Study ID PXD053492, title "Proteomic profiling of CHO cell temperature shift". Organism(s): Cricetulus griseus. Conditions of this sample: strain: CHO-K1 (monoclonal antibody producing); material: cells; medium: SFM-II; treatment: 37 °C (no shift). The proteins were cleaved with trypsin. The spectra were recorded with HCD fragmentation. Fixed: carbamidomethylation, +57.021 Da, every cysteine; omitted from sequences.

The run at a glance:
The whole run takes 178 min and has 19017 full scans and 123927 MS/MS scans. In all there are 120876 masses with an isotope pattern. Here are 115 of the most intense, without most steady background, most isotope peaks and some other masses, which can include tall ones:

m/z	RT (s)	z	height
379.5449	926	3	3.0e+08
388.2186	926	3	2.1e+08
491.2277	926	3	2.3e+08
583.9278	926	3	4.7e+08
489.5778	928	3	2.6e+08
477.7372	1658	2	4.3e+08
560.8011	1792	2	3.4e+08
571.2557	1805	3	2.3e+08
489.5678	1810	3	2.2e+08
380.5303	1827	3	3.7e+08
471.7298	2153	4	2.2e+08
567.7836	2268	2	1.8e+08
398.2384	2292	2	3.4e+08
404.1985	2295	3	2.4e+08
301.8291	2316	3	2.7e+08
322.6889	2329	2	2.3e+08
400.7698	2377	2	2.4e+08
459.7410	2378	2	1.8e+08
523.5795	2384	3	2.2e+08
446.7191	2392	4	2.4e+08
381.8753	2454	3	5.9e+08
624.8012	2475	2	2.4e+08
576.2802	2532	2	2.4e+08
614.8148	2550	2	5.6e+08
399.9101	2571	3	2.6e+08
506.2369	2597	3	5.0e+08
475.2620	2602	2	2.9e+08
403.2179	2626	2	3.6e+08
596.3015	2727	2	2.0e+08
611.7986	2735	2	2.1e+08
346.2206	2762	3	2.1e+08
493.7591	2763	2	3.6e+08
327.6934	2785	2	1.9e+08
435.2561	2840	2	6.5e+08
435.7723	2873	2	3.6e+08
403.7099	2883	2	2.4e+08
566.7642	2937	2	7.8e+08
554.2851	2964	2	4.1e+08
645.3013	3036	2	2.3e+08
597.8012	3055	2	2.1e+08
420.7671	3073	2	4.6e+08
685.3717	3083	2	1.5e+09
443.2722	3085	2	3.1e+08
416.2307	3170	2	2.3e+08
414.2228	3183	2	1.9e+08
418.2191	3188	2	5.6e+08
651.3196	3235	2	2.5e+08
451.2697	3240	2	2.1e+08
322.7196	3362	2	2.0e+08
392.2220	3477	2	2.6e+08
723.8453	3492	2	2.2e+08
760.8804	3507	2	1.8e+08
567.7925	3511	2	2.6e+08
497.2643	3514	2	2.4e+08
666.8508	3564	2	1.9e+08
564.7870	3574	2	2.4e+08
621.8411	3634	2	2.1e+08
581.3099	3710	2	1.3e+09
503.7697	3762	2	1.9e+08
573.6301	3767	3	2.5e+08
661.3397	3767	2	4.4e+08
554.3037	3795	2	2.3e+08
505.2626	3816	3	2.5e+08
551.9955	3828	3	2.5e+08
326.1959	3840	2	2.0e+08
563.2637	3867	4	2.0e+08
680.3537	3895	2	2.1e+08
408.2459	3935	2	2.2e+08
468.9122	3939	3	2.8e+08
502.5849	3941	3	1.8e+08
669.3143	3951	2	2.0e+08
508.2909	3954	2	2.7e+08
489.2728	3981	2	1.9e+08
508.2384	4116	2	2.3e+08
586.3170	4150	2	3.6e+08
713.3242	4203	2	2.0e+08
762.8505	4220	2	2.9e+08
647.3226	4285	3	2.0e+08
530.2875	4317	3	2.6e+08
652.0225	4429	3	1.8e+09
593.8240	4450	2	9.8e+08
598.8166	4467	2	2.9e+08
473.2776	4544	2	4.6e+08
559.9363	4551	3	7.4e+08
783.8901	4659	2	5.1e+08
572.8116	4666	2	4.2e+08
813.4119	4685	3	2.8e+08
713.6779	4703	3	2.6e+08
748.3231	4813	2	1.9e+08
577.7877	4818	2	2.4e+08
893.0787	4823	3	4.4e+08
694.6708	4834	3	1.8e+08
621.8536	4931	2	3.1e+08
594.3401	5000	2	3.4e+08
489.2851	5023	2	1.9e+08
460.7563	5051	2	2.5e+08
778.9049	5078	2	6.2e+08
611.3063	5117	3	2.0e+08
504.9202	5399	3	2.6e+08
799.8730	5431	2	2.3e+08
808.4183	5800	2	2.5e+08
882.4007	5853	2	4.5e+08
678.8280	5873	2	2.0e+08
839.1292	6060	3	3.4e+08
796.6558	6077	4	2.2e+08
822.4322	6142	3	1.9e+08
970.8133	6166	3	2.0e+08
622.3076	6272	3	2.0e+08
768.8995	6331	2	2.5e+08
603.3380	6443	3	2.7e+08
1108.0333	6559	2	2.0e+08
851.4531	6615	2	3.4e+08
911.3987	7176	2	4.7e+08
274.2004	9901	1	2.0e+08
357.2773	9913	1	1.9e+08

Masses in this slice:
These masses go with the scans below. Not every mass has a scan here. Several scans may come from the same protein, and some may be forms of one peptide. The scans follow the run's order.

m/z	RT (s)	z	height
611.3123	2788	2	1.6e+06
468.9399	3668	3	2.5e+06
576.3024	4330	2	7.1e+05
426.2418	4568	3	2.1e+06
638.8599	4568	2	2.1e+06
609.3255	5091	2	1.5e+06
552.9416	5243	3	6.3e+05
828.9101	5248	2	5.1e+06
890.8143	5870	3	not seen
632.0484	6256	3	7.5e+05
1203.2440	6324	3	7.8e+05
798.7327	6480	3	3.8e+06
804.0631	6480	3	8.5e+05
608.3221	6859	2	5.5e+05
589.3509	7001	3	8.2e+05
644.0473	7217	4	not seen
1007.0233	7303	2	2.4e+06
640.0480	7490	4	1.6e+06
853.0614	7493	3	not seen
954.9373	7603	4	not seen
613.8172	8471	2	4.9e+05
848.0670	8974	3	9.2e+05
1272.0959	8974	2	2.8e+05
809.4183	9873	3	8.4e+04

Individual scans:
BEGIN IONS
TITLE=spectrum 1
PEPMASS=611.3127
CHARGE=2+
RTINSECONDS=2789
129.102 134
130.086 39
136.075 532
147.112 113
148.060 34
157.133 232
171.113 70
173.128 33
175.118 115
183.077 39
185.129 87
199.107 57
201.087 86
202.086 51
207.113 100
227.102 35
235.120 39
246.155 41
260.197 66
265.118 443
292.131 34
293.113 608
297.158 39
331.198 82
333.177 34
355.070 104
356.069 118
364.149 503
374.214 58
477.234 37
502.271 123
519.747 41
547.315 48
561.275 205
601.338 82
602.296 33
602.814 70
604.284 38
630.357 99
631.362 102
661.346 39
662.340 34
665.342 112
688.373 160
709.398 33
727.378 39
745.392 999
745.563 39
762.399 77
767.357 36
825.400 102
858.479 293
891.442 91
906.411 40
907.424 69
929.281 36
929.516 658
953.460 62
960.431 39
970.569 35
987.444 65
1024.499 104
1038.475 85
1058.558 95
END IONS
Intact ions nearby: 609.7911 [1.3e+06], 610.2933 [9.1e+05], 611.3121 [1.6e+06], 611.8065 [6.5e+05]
Annotation: y(1) +R 175.118, y(2) +A 246.155, y(3) +Q 374.214, y(4) +Q 502.271, y(5) +V 601.338, y(6) +S 688.373, y(7) +G 745.392, y(8) +L 858.479, y(9) +A 929.516, y(10) +E 1058.558, b(2) +YE 293.113, b(3) +A 364.149, b(4) +L 477.234, y(7)-H2O 727.378, a(2) 265.118, int AL-CO 157.133, int LG 171.113, int EA-H2O 183.077, int AL 185.129, int EA 201.087, Y immonium 136.075
Match: YEALGSVQQAR
P(correct): 99%

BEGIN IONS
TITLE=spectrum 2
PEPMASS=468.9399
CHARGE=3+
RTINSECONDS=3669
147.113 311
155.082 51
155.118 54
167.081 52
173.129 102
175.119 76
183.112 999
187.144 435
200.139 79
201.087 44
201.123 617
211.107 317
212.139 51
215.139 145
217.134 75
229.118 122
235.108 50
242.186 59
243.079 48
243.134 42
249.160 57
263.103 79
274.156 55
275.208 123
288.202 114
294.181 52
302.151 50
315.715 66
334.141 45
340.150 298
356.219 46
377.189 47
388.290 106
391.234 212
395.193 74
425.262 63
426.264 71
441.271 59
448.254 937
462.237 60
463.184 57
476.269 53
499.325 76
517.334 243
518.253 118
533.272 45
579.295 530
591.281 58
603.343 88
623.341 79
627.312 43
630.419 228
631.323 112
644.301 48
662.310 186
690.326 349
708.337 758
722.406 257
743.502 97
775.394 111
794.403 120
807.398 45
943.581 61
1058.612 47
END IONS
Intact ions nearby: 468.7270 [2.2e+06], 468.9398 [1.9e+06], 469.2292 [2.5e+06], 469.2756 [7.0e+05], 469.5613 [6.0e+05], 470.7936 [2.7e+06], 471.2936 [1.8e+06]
Annotation: y(1) +K 147.113, y(2) +K 275.208, y(3) +I 388.290, y(4) +E 517.334, y(5) +L 630.419, y(5) 2+ 315.715, y(6) +L 743.502, y(8) +AE 943.581, y(9) +D 1058.612, y(10) 2+ +F 603.343, b(2) +AK 200.139, b(4) +FD 462.237, b(5) +A 533.272, b(6) +E 662.310, b(7) +L 775.394, y(4)-H2O 499.325, b(2)-NH3 183.112, b(6)-H2O 644.301, int FDA 334.141, int ELL 356.219, int FDAE 463.184
Match: AKFDAELLEIKK
P(correct): 99%

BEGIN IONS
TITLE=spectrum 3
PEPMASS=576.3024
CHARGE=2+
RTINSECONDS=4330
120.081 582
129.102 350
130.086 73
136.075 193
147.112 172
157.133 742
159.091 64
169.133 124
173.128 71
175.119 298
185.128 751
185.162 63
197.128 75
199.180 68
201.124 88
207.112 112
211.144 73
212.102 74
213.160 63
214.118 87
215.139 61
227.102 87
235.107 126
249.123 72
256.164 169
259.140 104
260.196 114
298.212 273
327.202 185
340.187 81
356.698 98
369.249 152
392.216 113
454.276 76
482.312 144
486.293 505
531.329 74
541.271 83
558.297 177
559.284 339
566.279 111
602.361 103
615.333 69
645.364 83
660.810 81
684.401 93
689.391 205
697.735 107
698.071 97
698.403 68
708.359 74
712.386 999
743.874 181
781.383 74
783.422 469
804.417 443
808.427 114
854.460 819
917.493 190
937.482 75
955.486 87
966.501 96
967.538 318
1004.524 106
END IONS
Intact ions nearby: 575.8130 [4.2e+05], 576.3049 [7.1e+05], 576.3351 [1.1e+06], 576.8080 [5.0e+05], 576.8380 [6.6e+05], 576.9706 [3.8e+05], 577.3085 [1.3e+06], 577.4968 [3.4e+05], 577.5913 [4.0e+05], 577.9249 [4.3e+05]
Annotation: y(1) +R 175.119, y(5) 531.329, y(6) +A 602.361, y(7) +S 689.391, y(8) +D 804.417, y(9) +I 917.493, y(10) +S 1004.524, b(2) +FS 235.107, a(2) 207.112, F immonium 120.081
Match: FSIDSATGVVR
P(correct): 99%
Probably co-isolated: ALIAAPEPELK (2+), giving y(1) 147.112, b(2) 185.128, y(2) 260.196, b(3) 298.212, b(4) 369.249, y(4) 486.293, y(5) 615.333, y(6) 712.386, y(7) 783.422, y(8) 854.460, y(9) 967.538

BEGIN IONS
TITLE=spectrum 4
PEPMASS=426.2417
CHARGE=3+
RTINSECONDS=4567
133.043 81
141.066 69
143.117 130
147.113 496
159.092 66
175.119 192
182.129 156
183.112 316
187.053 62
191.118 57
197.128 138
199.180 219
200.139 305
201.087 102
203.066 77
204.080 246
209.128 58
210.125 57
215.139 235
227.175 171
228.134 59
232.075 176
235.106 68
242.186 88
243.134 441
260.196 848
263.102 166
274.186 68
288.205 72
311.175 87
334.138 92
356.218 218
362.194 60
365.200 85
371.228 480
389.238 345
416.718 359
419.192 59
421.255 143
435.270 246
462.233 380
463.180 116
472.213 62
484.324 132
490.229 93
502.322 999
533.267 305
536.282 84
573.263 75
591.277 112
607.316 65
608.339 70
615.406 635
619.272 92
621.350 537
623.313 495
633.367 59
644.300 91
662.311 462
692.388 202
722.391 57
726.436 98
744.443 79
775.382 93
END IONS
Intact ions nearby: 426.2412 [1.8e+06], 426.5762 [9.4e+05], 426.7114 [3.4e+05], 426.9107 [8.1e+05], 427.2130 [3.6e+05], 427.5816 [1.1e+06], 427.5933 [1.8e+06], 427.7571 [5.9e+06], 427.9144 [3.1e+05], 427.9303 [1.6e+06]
Relative to scan 2, the neutral mass is about 128.09 Da lighter. Recurring here: that scan's b(2), b(4), b(5), b(6) and y(1). Shifted by that mass: scan 2's y(3) to 260.196 (y(2) here), y(4) to 389.238 (y(3) here), y(5) to 502.322 (y(4) here), y(6) to 615.406 (y(5) here).
Annotation: y(1) +K 147.113, y(2) +I 260.196, y(3) +E 389.238, y(4) +L 502.322, y(5) +L 615.406, y(6) +E 744.443, b(2) +AK 200.139, b(4) +FD 462.233, b(5) +A 533.267, b(6) +E 662.311, y(2)-H2O 242.186, y(3)-H2O 371.228, y(6)-H2O 726.436, b(2)-H2O 182.129, b(2)-NH3 183.112, b(6)-H2O 644.300, int LL-CO 199.180, int AE 201.087, int EL-CO 215.139, int LL 227.175, int FD-CO 235.106, int EL 243.134, int FD 263.102, int FDA 334.138, int ELL 356.218, int FDAE 463.180
Match: AKFDAELLEIK
P(correct): 99%

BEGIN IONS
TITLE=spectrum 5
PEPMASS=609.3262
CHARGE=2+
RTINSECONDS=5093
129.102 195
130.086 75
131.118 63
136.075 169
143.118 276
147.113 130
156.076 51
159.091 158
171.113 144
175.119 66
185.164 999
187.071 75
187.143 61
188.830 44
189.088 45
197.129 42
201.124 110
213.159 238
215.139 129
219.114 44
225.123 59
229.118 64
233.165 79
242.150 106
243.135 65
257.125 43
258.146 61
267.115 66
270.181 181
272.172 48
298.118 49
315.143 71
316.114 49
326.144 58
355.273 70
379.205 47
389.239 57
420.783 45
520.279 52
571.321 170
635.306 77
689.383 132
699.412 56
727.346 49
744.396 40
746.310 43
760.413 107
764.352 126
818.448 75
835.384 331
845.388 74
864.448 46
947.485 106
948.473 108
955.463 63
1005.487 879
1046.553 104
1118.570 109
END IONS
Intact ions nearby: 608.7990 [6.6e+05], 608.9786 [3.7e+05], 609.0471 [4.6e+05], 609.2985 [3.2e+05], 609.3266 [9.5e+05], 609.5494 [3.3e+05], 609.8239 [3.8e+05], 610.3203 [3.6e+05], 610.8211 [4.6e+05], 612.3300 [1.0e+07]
Annotation: y(1) +K 147.113, y(3) +LE 389.239, y(4) +M 520.279, y(5) +D 635.306, y(6) +E 764.352, y(7) +A 835.384, y(8) +L 948.473, y(9) +G 1005.487, y(10) +I 1118.570, b(2) +VI 213.159, b(3) +G 270.181, y(1)-H2O 129.102, y(1)-NH3 130.086, y(2)-H2O 258.146, a(2) 185.164, int IG-CO 143.118, int IG 171.113, int LE-CO 215.139, int LE-H2O 225.123, int GLA 242.150, int LE 243.135, int AED 316.114
Match: VIGLAEDMLEK
P(correct): 99%

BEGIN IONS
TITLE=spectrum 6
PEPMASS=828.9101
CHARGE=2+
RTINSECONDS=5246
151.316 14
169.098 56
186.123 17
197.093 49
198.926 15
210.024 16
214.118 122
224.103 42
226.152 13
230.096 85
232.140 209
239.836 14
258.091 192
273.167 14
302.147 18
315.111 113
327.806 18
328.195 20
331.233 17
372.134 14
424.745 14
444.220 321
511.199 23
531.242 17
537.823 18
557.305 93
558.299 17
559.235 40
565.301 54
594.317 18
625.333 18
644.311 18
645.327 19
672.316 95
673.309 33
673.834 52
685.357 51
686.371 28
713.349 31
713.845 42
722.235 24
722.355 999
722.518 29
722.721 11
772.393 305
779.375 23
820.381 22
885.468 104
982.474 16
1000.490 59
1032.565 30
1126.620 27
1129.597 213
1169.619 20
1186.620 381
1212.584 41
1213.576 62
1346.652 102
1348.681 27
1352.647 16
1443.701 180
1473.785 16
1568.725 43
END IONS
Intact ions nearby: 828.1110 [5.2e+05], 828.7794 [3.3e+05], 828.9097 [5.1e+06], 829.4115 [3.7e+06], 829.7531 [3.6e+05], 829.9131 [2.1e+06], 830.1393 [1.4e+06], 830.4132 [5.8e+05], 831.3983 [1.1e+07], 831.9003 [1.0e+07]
Annotation: y(2) +GR 232.140, y(4) +PD 444.220, y(5) +L 557.305, y(6) +Q 685.357, y(7) +S 772.393, y(8) +L 885.468, y(10) +PF 1129.597, y(10) 2+ 565.301, y(11) +G 1186.620, y(12) +C 1346.652, y(12) 2+ 673.834, y(13) +P 1443.701, y(13) 2+ 722.355, y(14) 2+ +N 779.375, b(2) +VN 214.118, y(13)-H2O 2+ 713.349, y(13)-NH3 2+ 713.845, b(2)-NH3 197.093, b(5)-NH3 511.199, a(2) 186.123, int PC-CO 230.096, int PC 258.091, int GPF 302.147, int PCG 315.111, int NPC 372.134, int PCGPF 559.235, int PCGPFL 672.316
Match: VNPCGPFLSQLPDGR
P(correct): 99%

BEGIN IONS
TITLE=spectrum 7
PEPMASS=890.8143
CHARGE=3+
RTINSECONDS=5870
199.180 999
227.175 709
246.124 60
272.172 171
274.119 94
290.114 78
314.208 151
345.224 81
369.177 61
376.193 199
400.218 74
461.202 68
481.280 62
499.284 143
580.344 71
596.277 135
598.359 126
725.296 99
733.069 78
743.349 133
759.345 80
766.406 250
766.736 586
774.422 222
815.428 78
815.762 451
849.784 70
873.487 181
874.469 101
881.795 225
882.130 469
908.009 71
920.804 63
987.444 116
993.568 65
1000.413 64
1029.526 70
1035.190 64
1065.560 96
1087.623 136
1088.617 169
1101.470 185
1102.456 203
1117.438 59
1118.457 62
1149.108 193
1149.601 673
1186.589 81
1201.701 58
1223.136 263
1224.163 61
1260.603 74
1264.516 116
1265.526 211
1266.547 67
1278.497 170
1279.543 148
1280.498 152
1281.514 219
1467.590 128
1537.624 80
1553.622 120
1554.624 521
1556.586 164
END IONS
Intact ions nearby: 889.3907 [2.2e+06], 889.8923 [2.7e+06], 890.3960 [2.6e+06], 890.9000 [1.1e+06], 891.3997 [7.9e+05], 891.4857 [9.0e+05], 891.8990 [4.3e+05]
Annotation: y(3) +AVR 345.224, y(7) 774.422, y(8) +V 873.487, y(10) +TI 1087.623, y(18) 2+ 1029.526, y(21) 2+ +PAA 1149.108, y(21) 3+ 766.406, y(22) 3+ +F 815.428, b(2) +II 227.175, a(2) 199.180, int TIV 314.208, int PAAE 369.177, y(21) 3+ isotope 766.736, y(10) isotope 1088.617
Match: IIFPAAEDKEQDLITIVGKEDAVR
P(correct): 90%

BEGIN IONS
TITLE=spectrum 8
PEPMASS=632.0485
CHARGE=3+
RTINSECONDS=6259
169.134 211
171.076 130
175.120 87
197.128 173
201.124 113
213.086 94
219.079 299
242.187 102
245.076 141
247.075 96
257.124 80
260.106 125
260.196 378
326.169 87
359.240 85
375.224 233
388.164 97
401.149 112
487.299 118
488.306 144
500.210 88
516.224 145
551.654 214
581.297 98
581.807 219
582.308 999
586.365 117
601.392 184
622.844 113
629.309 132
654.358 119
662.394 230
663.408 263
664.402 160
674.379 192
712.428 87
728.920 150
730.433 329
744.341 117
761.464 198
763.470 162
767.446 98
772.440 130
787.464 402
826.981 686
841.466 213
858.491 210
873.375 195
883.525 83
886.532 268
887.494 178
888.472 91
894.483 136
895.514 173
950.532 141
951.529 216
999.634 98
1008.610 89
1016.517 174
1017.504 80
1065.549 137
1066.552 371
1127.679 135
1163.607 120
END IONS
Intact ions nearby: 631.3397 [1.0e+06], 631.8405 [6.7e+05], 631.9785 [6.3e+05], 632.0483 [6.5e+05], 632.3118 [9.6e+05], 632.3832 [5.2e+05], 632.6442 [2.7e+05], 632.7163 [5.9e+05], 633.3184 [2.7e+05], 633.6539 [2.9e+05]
Annotation: y(5) 674.379, y(6) +L 787.464, y(7) +V 886.532, y(8) +I 999.634, y(9) +Q 1127.679, y(11) 2+ +SI 664.402, y(12) 2+ +E 728.920, y(14) 2+ +PV 826.981, y(14) 3+ 551.654, y(15) 2+ +L 883.525, b(2) +KL 242.187, b(8) 895.514, b(9) +I 1008.610, b(7)-H2O 2+ 375.224, int PVE 326.169
Match: KLPVESIQIVLEELRK
P(correct): 99%
Probably co-isolated: MQQQLDEYQELLDIK (3+), giving b(2) 260.106, y(2) 260.196, b(3) 388.164, y(4) 488.306, b(4) 516.224, y(5) 601.392, b(5) 629.309, y(6) 730.433, y(7) 858.491, b(7) 873.375

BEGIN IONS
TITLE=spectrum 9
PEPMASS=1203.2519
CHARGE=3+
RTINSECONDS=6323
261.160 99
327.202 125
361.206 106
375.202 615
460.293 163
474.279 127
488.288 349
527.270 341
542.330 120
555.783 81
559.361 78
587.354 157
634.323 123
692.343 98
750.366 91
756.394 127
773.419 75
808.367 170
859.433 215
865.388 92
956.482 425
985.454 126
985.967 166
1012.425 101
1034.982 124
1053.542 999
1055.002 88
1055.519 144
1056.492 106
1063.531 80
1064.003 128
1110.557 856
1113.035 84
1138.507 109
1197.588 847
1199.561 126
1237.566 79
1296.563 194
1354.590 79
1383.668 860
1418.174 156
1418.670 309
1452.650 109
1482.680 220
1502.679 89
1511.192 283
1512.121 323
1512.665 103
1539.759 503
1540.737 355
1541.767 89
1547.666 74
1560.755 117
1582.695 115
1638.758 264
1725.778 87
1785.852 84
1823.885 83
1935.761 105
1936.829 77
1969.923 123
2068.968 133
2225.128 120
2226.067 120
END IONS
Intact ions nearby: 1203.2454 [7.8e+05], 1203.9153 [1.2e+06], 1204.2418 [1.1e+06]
Annotation: y(3) +DVK 361.206, y(5) +CI 634.323, y(7) +PQ 859.433, y(8) +P 956.482, y(9) +P 1053.542, y(9) 2+ 527.270, y(10) +G 1110.557, y(10) 2+ 555.783, y(11) +S 1197.588, y(12) +W 1383.668, y(12) 2+ 692.343, y(14) +GV 1539.759, y(17) +GQV 1823.885, y(26) 2+ 1418.174, y(27) 2+ +E 1482.680, y(28) 2+ +G 1511.192, b(2) +LF 261.160, b(3) +N 375.202, b(4) +L 488.288, b(5) +V 587.354, b(7) +GE 773.419, b(18) 1969.923, b(18) 2+ 985.454, b(19) +V 2068.968, b(19) 2+ 1034.982, b(21) 2+ +GV 1113.035, y(28)-NH3 2+ 1502.679, b(7)-NH3 756.394, a(4) 460.293, a(5) 559.361, int NLV 327.202, y(26) 2+ isotope 1418.670
Match: LFNLVGEPSIHCTSNDGQVGVWSGPPPQCIDVK
P(correct): 90%

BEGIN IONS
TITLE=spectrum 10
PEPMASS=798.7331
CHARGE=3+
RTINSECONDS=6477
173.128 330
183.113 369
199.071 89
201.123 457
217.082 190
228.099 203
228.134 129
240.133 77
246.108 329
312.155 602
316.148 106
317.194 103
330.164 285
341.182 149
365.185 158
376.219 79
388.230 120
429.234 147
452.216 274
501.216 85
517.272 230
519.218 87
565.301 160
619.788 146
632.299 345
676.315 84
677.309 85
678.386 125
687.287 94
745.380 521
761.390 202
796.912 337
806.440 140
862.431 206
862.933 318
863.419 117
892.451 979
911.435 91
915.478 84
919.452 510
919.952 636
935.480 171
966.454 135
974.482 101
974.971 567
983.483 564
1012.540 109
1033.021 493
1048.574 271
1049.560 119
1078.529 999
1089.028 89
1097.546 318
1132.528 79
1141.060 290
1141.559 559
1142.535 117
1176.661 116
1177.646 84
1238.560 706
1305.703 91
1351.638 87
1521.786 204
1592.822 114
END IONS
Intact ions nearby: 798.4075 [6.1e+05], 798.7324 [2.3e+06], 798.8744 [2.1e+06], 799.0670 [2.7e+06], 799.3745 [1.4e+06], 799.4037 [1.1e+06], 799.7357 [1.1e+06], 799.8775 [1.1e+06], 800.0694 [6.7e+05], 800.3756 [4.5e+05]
Annotation: y(3) +SMK 365.185, y(4) +S 452.216, y(5) +L 565.301, y(6) +L 678.386, y(7) +Q 806.440, y(8) +E 935.480, y(9) +L 1048.574, y(10) +K 1176.661, y(11) +E 1305.703, y(13) +SE 1521.786, y(13) 2+ 761.390, y(14) +A 1592.822, y(14) 2+ 796.912, y(15) 2+ +M 862.431, y(16) 2+ +N 919.452, y(17) 2+ +Q 983.483, y(18) 2+ +V 1033.021, y(19) 2+ +E 1097.546, y(20) 2+ +S 1141.060, b(2) +LS 201.123, b(3) +E 330.164, b(4) +V 429.234, y(17)-H2O 2+ 974.482, y(17)-NH3 2+ 974.971, y(19)-NH3 2+ 1089.028, y(20)-NH3 2+ 1132.528, b(2)-H2O 183.113, b(3)-H2O 312.155, a(2) 173.128, int SE-H2O 199.071, int SE 217.082, int VQ 228.134, int SEV 316.148, y(15) 2+ isotope 862.933, y(16) 2+ isotope 919.952, y(20) 2+ isotope 1141.559
Match: LSEVQNMASEEKLEQLLSSMK
P(correct): 99%

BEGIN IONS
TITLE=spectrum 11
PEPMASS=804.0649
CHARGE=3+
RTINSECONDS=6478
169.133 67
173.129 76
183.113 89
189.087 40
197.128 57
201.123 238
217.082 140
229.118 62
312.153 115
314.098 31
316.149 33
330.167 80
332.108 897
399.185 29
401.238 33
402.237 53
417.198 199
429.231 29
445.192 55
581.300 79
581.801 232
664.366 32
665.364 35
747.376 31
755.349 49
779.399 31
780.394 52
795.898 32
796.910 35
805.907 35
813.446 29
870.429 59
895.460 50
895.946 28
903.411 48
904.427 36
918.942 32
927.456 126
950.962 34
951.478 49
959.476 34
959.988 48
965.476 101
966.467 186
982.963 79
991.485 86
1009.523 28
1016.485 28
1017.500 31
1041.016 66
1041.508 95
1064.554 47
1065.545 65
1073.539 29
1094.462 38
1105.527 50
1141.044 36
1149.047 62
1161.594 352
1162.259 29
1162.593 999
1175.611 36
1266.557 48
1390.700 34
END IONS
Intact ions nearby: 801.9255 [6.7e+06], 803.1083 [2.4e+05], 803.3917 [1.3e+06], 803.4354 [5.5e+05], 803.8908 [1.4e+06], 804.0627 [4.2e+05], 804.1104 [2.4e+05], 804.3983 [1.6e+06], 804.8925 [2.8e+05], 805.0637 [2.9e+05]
Compared with scan 10, the neutral mass is about 16.00 Da heavier. Recurring here: scan 10's b(2), b(3) and b(4). Shifted by that mass, divided by the ion's charge: scan 10's y(5) to 581.300, y(8) to 951.478, y(9) to 1064.554, y(15) 2+ to 870.429, y(16) 2+ to 927.456.
Annotation: y(5) 581.300, y(8) +EQL 951.478, y(9) +L 1064.554, y(15) 2+ 870.429, y(16) 2+ +N 927.456, y(17) 2+ +Q 991.485, y(18) 2+ +V 1041.016, y(19) 2+ +E 1105.527, y(20) 2+ +S 1149.047, b(2) +LS 201.123, b(3) +E 330.167, b(4) +V 429.231, y(10)-NH3 1175.611, y(14)-H2O 2+ 795.898, y(16)-NH3 2+ 918.942, y(17)-CH4SO 2+ 959.476, y(17)-NH3 2+ 982.963, y(19)-CH4SO 2+ 1073.539, b(2)-H2O 183.113, b(3)-H2O 312.153, a(2) 173.129, a(4) 401.238, int SEV 316.149
Match: LSEVQNMASEEKLEQLLSSM(ox)K
P(correct): 90%
Probably co-isolated: TDDIPVWDQEFLK (2+), giving b(2) 217.082, b(3) 332.108, b(4) 445.192, y(5) 664.366, y(7) 965.476, y(9) 1161.594

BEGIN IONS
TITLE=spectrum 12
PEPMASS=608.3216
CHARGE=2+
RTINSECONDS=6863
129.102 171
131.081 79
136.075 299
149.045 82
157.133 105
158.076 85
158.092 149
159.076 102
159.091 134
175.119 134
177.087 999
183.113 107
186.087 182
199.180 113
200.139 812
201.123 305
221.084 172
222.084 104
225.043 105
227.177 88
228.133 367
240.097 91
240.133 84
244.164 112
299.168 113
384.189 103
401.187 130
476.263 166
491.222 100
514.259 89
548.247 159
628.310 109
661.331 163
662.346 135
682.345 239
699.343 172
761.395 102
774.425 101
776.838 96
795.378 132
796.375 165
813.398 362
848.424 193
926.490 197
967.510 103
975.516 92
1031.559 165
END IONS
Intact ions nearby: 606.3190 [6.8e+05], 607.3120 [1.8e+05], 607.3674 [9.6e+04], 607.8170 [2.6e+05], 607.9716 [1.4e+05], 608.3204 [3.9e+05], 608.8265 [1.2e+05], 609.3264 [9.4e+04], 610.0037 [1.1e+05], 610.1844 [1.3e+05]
Annotation: y(2) +SA 177.087, b(2) +NI 228.133, b(3) +A 299.168, b(7) 682.345, b(8) +M 813.398, b(9) +L 926.490, y(2)-H2O 159.076, b(8)-H2O 795.378, b(8)-NH3 796.375, a(2) 200.139, int AN-CO 158.092, int LS-H2O 183.113, int AN 186.087, int LL-CO 199.180, int LS 201.123, int LL 227.177, int ANPT 384.189, int PTAM 401.187
Match: NIANPTAMLLSA
P(correct): 99%

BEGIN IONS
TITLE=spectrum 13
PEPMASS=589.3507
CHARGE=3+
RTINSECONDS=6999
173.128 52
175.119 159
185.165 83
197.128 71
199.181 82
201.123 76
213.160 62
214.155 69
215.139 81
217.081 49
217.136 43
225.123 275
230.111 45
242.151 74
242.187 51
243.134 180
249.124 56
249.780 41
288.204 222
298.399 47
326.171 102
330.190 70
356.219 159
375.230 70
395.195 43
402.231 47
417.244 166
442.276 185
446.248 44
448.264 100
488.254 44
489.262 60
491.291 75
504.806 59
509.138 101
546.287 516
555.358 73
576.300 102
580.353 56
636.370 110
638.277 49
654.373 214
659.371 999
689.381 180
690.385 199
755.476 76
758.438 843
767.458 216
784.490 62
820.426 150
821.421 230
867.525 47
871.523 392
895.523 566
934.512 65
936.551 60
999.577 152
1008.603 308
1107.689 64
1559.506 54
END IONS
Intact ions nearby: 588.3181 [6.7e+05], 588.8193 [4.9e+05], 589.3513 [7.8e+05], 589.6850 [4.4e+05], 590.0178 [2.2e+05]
Compared with scan 8, this peptide measures about 128.09 Da lighter. Shared peaks include that scan's b(2), b(8) and b(9). Moved by the same mass: that scan's y(5) to 546.287 (y(4) here), y(6) to 659.371 (y(5) here), y(7) to 758.438 (y(6) here), y(8) to 871.523 (y(7) here), y(9) to 999.577 (y(8) here).
Annotation: y(1) +R 175.119, y(2) +L 288.204, y(3) +E 417.244, y(4) +E 546.287, y(5) +L 659.371, y(5) 2+ 330.190, y(6) +V 758.438, y(7) +I 871.523, y(8) +Q 999.577, b(2) +KL 242.187, b(6) 654.373, b(7) +I 767.458, b(8) +Q 895.523, b(8) 2+ 448.264, b(9) +I 1008.603, b(9) 2+ 504.806, b(10) +V 1107.689, y(8)-H2O 2+ 491.291, b(6)-H2O 636.370, b(7)-H2O 2+ 375.230, a(8) 867.525, int SI-CO 173.128, int IV-CO 185.165, int PV 197.128, int SI 201.123, int IV 213.160, int IQ-CO 214.155, int LE-CO 215.139, int ES 217.081, int LE-H2O 225.123, int IQ 242.151, int LE 243.134, int PVE 326.171
Match: KLPVESIQIVLEELR
P(correct): 99%

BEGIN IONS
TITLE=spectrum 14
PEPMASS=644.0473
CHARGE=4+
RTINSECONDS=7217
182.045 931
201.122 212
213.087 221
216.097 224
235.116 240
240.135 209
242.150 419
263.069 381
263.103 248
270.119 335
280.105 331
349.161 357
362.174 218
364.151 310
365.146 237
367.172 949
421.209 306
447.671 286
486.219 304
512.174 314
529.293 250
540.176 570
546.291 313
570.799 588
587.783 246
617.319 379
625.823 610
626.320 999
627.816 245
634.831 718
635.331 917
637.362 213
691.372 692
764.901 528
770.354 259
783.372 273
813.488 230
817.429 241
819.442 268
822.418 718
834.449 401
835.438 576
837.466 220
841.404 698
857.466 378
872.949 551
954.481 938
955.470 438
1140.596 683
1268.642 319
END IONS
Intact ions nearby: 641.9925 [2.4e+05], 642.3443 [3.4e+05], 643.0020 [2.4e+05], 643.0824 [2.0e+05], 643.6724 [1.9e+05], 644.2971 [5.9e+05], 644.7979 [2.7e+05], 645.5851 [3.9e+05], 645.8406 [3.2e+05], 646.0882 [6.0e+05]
Annotation: y(3) +HGG 270.119, y(4) +P 367.172, y(6) +LH 617.319, y(8) +SH 841.404, y(8) 2+ 421.209, y(9) +I 954.481, y(11) +SV 1140.596, y(11) 2+ 570.799, y(12) +Q 1268.642, y(12) 2+ 634.831, y(13) 2+ +I 691.372, y(14) 2+ +F 764.901, y(15) 2+ +D 822.418, y(16) 2+ +T 872.949, b(2) +DM(ox) 263.069, b(5) +GGY 540.176, y(4)-H2O 349.161, y(12)-H2O 2+ 625.823, y(12)-NH3 2+ 626.320, int IS 201.122, int QS 216.097, int IQ 242.150, int DF 263.103, int TDF 364.151, int GGYS 365.146, y(12) 2+ isotope 635.331
Match: DM(ox)GGYSTTTDFIQSVISHLHPHGG
P(correct): 99%

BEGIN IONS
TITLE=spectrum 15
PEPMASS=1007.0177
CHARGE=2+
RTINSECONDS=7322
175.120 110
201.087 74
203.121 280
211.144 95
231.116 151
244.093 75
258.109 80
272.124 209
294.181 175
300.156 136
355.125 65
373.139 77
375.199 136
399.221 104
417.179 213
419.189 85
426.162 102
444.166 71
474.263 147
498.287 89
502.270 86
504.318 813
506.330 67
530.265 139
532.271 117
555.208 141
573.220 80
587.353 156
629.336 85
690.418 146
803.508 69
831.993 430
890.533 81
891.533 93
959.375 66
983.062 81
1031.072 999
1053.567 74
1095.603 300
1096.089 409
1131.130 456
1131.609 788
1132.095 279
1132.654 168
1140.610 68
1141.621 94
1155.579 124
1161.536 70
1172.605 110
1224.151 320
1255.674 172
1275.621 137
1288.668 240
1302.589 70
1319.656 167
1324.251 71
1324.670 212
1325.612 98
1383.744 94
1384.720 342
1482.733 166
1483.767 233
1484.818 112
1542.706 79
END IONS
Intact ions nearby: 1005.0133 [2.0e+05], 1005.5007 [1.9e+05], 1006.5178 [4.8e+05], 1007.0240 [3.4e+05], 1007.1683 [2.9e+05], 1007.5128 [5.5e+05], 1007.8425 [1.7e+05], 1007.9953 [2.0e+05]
Annotation: y(2) +FK 294.181, y(4) +PI 504.318, y(6) +SV 690.418, y(7) +I 803.508, y(8) +S 890.533, y(10) +SY 1140.610, y(11) +N(deam) 1255.674, y(12) +E 1384.720, y(13) +V 1483.767, b(2) +MV 231.116, b(4) +AD 417.179, b(5) +L 530.265, b(6) +V 629.336, a(2) 203.121, a(5) 502.270, int ADL 300.156, int VADL 399.221, y(10) isotope 1141.621
Match: MVADLVEN(deam)SYSISVPIFK
P(correct): 65%

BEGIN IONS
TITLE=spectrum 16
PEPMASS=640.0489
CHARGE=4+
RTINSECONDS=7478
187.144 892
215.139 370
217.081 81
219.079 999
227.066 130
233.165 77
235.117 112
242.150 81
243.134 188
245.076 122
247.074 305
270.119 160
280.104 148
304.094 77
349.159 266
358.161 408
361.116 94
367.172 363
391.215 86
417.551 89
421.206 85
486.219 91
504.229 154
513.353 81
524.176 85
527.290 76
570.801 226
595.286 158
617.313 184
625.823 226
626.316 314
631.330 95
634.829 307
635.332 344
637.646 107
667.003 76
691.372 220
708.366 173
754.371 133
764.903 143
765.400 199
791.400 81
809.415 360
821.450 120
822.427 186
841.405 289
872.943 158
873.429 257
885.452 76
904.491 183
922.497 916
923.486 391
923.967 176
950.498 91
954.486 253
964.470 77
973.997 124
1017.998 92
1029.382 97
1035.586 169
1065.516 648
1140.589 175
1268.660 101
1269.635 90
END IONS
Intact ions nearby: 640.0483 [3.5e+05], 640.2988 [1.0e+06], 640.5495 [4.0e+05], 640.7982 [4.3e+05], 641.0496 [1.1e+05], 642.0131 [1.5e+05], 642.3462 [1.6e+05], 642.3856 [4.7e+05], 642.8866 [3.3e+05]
Against scan 14, this peptide measures about 15.99 Da lighter. Recurring here: that scan's y(11), y(11) 2+, y(12), y(12) 2+, y(13) 2+, y(14) 2+, y(15) 2+ and y(16) 2+. Moved by the same mass: scan 14's b(2) to 247.074, b(5) to 524.176.
Annotation: y(3) +HGG 270.119, y(4) +P 367.172, y(5) +H 504.229, y(6) +L 617.313, y(7) +H 754.371, y(8) +S 841.405, y(8) 2+ 421.206, y(9) +I 954.486, y(10) 2+ +V 527.290, y(11) +S 1140.589, y(11) 2+ 570.801, y(12) +Q 1268.660, y(12) 2+ 634.829, y(13) 2+ +I 691.372, y(14) 2+ +F 764.903, y(15) 2+ +D 822.427, y(16) 2+ +T 872.943, y(18) 2+ +TT 973.997, b(2) +DM 247.074, b(3) +G 304.094, b(4) +G 361.116, b(5) +Y 524.176, b(10) 1029.382, y(4)-H2O 349.159, y(12)-H2O 2+ 625.823, y(12)-NH3 2+ 626.316, a(2) 219.079, int TD 217.081, int HP 235.117, int IQ 242.150, y(12) 2+ isotope 635.332, y(14) 2+ isotope 765.400
Match: DMGGYSTTTDFIQSVISHLHPHGG
P(correct): 99%

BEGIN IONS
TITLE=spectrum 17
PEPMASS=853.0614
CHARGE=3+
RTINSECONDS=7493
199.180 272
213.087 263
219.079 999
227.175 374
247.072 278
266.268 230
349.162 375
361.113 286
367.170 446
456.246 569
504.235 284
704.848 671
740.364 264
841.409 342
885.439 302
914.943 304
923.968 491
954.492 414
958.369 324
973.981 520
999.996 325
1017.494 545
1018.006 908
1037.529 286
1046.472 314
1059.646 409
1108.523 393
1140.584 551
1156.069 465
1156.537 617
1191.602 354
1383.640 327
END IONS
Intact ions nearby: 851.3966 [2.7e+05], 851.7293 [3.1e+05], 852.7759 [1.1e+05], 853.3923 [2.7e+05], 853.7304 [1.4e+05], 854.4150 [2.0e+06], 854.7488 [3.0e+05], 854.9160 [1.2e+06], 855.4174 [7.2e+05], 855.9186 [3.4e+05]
Same neutral mass as scan 16, in a different charge state and at about the same time. Shared peaks include that scan's b(2), b(4), y(4), y(5), y(8), y(9), y(11) and y(18) 2+.
Annotation: y(4) 367.170, y(5) +H 504.235, y(8) +SHL 841.409, y(9) +I 954.492, y(11) +SV 1140.584, y(18) 2+ 973.981, y(19) 2+ +S 1017.494, y(22) 2+ +GGY 1156.069, b(2) +DM 247.072, b(4) +GG 361.113, y(4)-H2O 349.162, y(17)-NH3 2+ 914.943, a(2) 219.079
Match: DMGGYSTTTDFIQSVISHLHPHGG
P(correct): 90%

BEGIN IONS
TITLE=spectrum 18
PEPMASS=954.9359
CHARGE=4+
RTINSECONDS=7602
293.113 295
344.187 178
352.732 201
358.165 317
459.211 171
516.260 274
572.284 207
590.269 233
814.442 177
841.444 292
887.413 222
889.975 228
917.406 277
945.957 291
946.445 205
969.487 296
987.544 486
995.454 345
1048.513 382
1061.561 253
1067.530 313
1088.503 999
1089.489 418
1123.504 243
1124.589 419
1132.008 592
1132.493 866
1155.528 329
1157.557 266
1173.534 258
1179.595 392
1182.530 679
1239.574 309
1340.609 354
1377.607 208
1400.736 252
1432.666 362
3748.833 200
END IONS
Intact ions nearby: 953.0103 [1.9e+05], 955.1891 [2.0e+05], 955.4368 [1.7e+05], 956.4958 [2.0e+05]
Annotation: y(9) 987.544, y(10) +H 1124.589, y(12) +EF 1400.736, y(15) 2+ +EDE 887.413, y(17) 2+ +DT 995.454, y(19) 2+ +GE 1088.503, y(20) 2+ +S 1132.008, y(21) 2+ +T 1182.530, b(10) 1048.513, b(12) +YE 1340.609, y(20)-NH3 2+ 1123.504, y(21)-H2O 2+ 1173.534, y(25)-H2O 2+ 1432.666, b(9)-H2O 917.406, int YE 293.113
Match: SGQNNSVFTLYELTSGEDTEDEEFHGLDEATLLR
P(correct): 90%

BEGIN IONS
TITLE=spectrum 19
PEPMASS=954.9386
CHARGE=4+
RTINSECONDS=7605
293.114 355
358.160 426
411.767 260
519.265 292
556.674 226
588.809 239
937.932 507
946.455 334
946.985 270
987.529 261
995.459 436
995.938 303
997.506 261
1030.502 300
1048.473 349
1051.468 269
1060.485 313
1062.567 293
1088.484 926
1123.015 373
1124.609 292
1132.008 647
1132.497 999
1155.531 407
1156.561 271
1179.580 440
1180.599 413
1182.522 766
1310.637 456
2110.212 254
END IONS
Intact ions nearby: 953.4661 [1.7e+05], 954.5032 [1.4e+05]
Same precursor as scan 18 and at about the same time. Shared peaks include scan 18's y(9), y(10), y(17) 2+, y(19) 2+, y(20) 2+ and y(21) 2+.
Annotation: y(9) 987.529, y(10) +H 1124.609, y(16) 2+ 937.932, y(17) 2+ +D 995.459, y(19) 2+ +GE 1088.484, y(20) 2+ +S 1132.008, y(21) 2+ +T 1182.522, y(18)-NH3 2+ 1051.468, y(20)-H2O 2+ 1123.015, b(10)-H2O 1030.502, int YE 293.114, int LDE 358.160
Match: SGQNNSVFTLYELTSGEDTEDEEFHGLDEATLLR
P(correct): 60%

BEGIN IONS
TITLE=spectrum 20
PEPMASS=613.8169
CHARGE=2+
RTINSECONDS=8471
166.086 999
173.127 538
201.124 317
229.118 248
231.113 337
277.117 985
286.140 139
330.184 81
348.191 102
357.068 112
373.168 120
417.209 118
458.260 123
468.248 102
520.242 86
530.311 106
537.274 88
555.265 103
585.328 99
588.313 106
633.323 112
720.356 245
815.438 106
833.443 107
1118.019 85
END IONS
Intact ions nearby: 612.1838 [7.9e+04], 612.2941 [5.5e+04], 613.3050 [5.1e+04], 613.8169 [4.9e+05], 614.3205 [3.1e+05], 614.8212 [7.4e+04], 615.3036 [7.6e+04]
Annotation: y(1) +F 166.086, b(2) +SL 201.124, b(3) +F 348.191, b(7) 720.356, b(8) +I 833.443, y(2)-H2O 277.117, b(3)-H2O 330.184, b(4)-H2O 417.209, b(8)-H2O 815.438, a(2) 173.127, int DI 229.118, int LGD 286.140
Match: SLFSLGDIVEF
P(correct): 99%

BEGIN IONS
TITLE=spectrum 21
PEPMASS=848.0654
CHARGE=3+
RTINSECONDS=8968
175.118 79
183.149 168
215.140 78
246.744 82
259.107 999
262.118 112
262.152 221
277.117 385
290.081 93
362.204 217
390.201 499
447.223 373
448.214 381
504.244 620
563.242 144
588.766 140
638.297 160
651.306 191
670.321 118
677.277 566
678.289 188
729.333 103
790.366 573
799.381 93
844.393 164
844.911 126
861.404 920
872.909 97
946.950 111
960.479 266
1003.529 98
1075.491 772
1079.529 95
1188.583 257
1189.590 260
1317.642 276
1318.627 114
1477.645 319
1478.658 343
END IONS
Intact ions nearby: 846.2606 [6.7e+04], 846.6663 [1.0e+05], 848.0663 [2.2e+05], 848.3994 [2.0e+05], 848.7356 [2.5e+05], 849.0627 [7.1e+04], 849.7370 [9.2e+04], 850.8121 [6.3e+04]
Annotation: y(1) +R 175.118, y(2) +S 262.152, y(4) +GE 448.214, y(5) +D 563.242, y(6) +N 677.277, y(7) +L 790.366, y(8) +A 861.404, y(9) +V 960.479, y(10) +D 1075.491, y(11) +I 1188.583, y(12) +E 1317.642, y(13) +C 1477.645, y(15) 2+ +PI 844.393, y(16) 2+ +G 872.909, b(2) +(ac)-SF 277.117, b(3) +L 390.201, b(4) +G 447.223, b(5) +G 504.244, b(6) +F 651.306, b(2)-H2O 259.107, a(3) 362.204, int GGF 262.118, int CE 290.081, y(11) isotope 1189.590, y(13) isotope 1478.658
Match: (ac)-SFLGGFFGPICEIDVALNDGESR
P(correct): 99%

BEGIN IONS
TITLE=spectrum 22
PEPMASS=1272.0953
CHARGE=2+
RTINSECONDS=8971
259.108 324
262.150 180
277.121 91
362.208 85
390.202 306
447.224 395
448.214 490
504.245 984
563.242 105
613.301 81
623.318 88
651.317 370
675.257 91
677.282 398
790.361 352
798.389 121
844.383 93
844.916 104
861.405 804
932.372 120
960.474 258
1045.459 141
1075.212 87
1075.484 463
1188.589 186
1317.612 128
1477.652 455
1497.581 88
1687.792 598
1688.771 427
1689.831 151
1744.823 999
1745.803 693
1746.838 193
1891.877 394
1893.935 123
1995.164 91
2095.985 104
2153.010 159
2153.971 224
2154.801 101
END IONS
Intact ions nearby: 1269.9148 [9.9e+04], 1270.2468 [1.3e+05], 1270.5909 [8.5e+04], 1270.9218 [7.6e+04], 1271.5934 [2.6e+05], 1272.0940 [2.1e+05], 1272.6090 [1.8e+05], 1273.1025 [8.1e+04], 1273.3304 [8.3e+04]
Annotation: -
Match: unassigned

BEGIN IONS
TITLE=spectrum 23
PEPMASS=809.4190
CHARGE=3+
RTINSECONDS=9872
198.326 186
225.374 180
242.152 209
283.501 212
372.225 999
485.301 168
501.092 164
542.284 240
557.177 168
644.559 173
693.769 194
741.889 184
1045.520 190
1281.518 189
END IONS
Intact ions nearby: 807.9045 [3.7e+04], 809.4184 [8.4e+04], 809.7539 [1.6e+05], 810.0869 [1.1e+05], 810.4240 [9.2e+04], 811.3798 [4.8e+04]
Annotation: y(3) +PQK 372.225, y(4) +I 485.301, y(9) 1045.520, b(2) +IQ 242.152
Match: IQEIIEDLEAQVTVECAIPQK
P(correct): 60%

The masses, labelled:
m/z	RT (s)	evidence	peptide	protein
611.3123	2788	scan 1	YEALGSVQQAR	Mri1
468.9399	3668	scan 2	AKFDAELLEIKK	Protein FAM26D (G3I563)
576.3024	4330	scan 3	FSIDSATGVVR	Fat1
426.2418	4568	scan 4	AKFDAELLEIK	Protein FAM26D (G3I563)
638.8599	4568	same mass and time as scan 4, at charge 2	AKFDAELLEIK	Protein FAM26D (G3I563)
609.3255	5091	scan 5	VIGLAEDMLEK	Mri1
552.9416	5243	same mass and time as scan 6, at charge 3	VNPCGPFLSQLPDGR	Cr1l
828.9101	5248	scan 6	VNPCGPFLSQLPDGR	Cr1l
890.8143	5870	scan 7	IIFPAAEDKEQDLITIVGKEDAVR	Hdlbp
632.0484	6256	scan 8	KLPVESIQIVLEELRK	Vps25
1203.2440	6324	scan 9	LFNLVGEPSIHCTSNDGQVGVWSGPPPQCIDVK	Cr1l
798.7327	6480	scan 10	LSEVQNMASEEKLEQLLSSMK	Idh3b
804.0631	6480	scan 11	LSEVQNMASEEKLEQLLSSM(ox)K	Idh3b
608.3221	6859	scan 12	NIANPTAMLLSA	Idh3b
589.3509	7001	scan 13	KLPVESIQIVLEELR	Vps25
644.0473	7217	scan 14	DM(ox)GGYSTTTDFIQSVISHLHPHGG	Idh3b
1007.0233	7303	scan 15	MVADLVEN(deam)SYSISVPIFK (uncertain)	Hdlbp, if the peptide is right
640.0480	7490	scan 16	DMGGYSTTTDFIQSVISHLHPHGG	Idh3b
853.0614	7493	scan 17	DMGGYSTTTDFIQSVISHLHPHGG	Idh3b
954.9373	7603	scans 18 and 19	SGQNNSVFTLYELTSGEDTEDEEFHGLDEATLLR	Vps25
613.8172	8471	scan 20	SLFSLGDIVEF	Cr1l
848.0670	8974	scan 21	(ac)-SFLGGFFGPICEIDVALNDGESR	Vps26a
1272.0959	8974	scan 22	no label	-
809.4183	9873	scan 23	IQEIIEDLEAQVTVECAIPQK (uncertain)	Hdlbp, if the peptide is right

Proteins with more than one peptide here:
- Scans 1 and 5: 2 peptides of Methylthioribose-1-phosphate isomerase (Mri1, G3HCZ4). These scans cover residues 27-37 and 125-135 of its 369 residues.
- Scans 2 and 4: 2 peptides of Protein FAM26D (I79_018607, G3I563). These scans cover residues 425-436 of its 519 residues.
- Scans 6, 9 and 20: 3 peptides of Complement component receptor 1-like protein (Cr1l, A0A9J7G080). These scans cover residues 203-235, 253-263 and 295-309 of its 491 residues.
- Scans 8, 13 and 18: 3 peptides of Vacuolar protein-sorting-associated protein 25 (Vps25, A0A3L7HA28). These scans cover residues 87-102 and 137-170 of its 195 residues. Scan 19 may belong here too.
- Scans 10, 11, 12, 14, 16 and 17: 3 peptides of Isocitrate dehydrogenase [NAD] subunit, mitochondrial (Idh3b, G3H450). These scans cover residues 85-105, 318-329 and 362-385 of its 385 residues.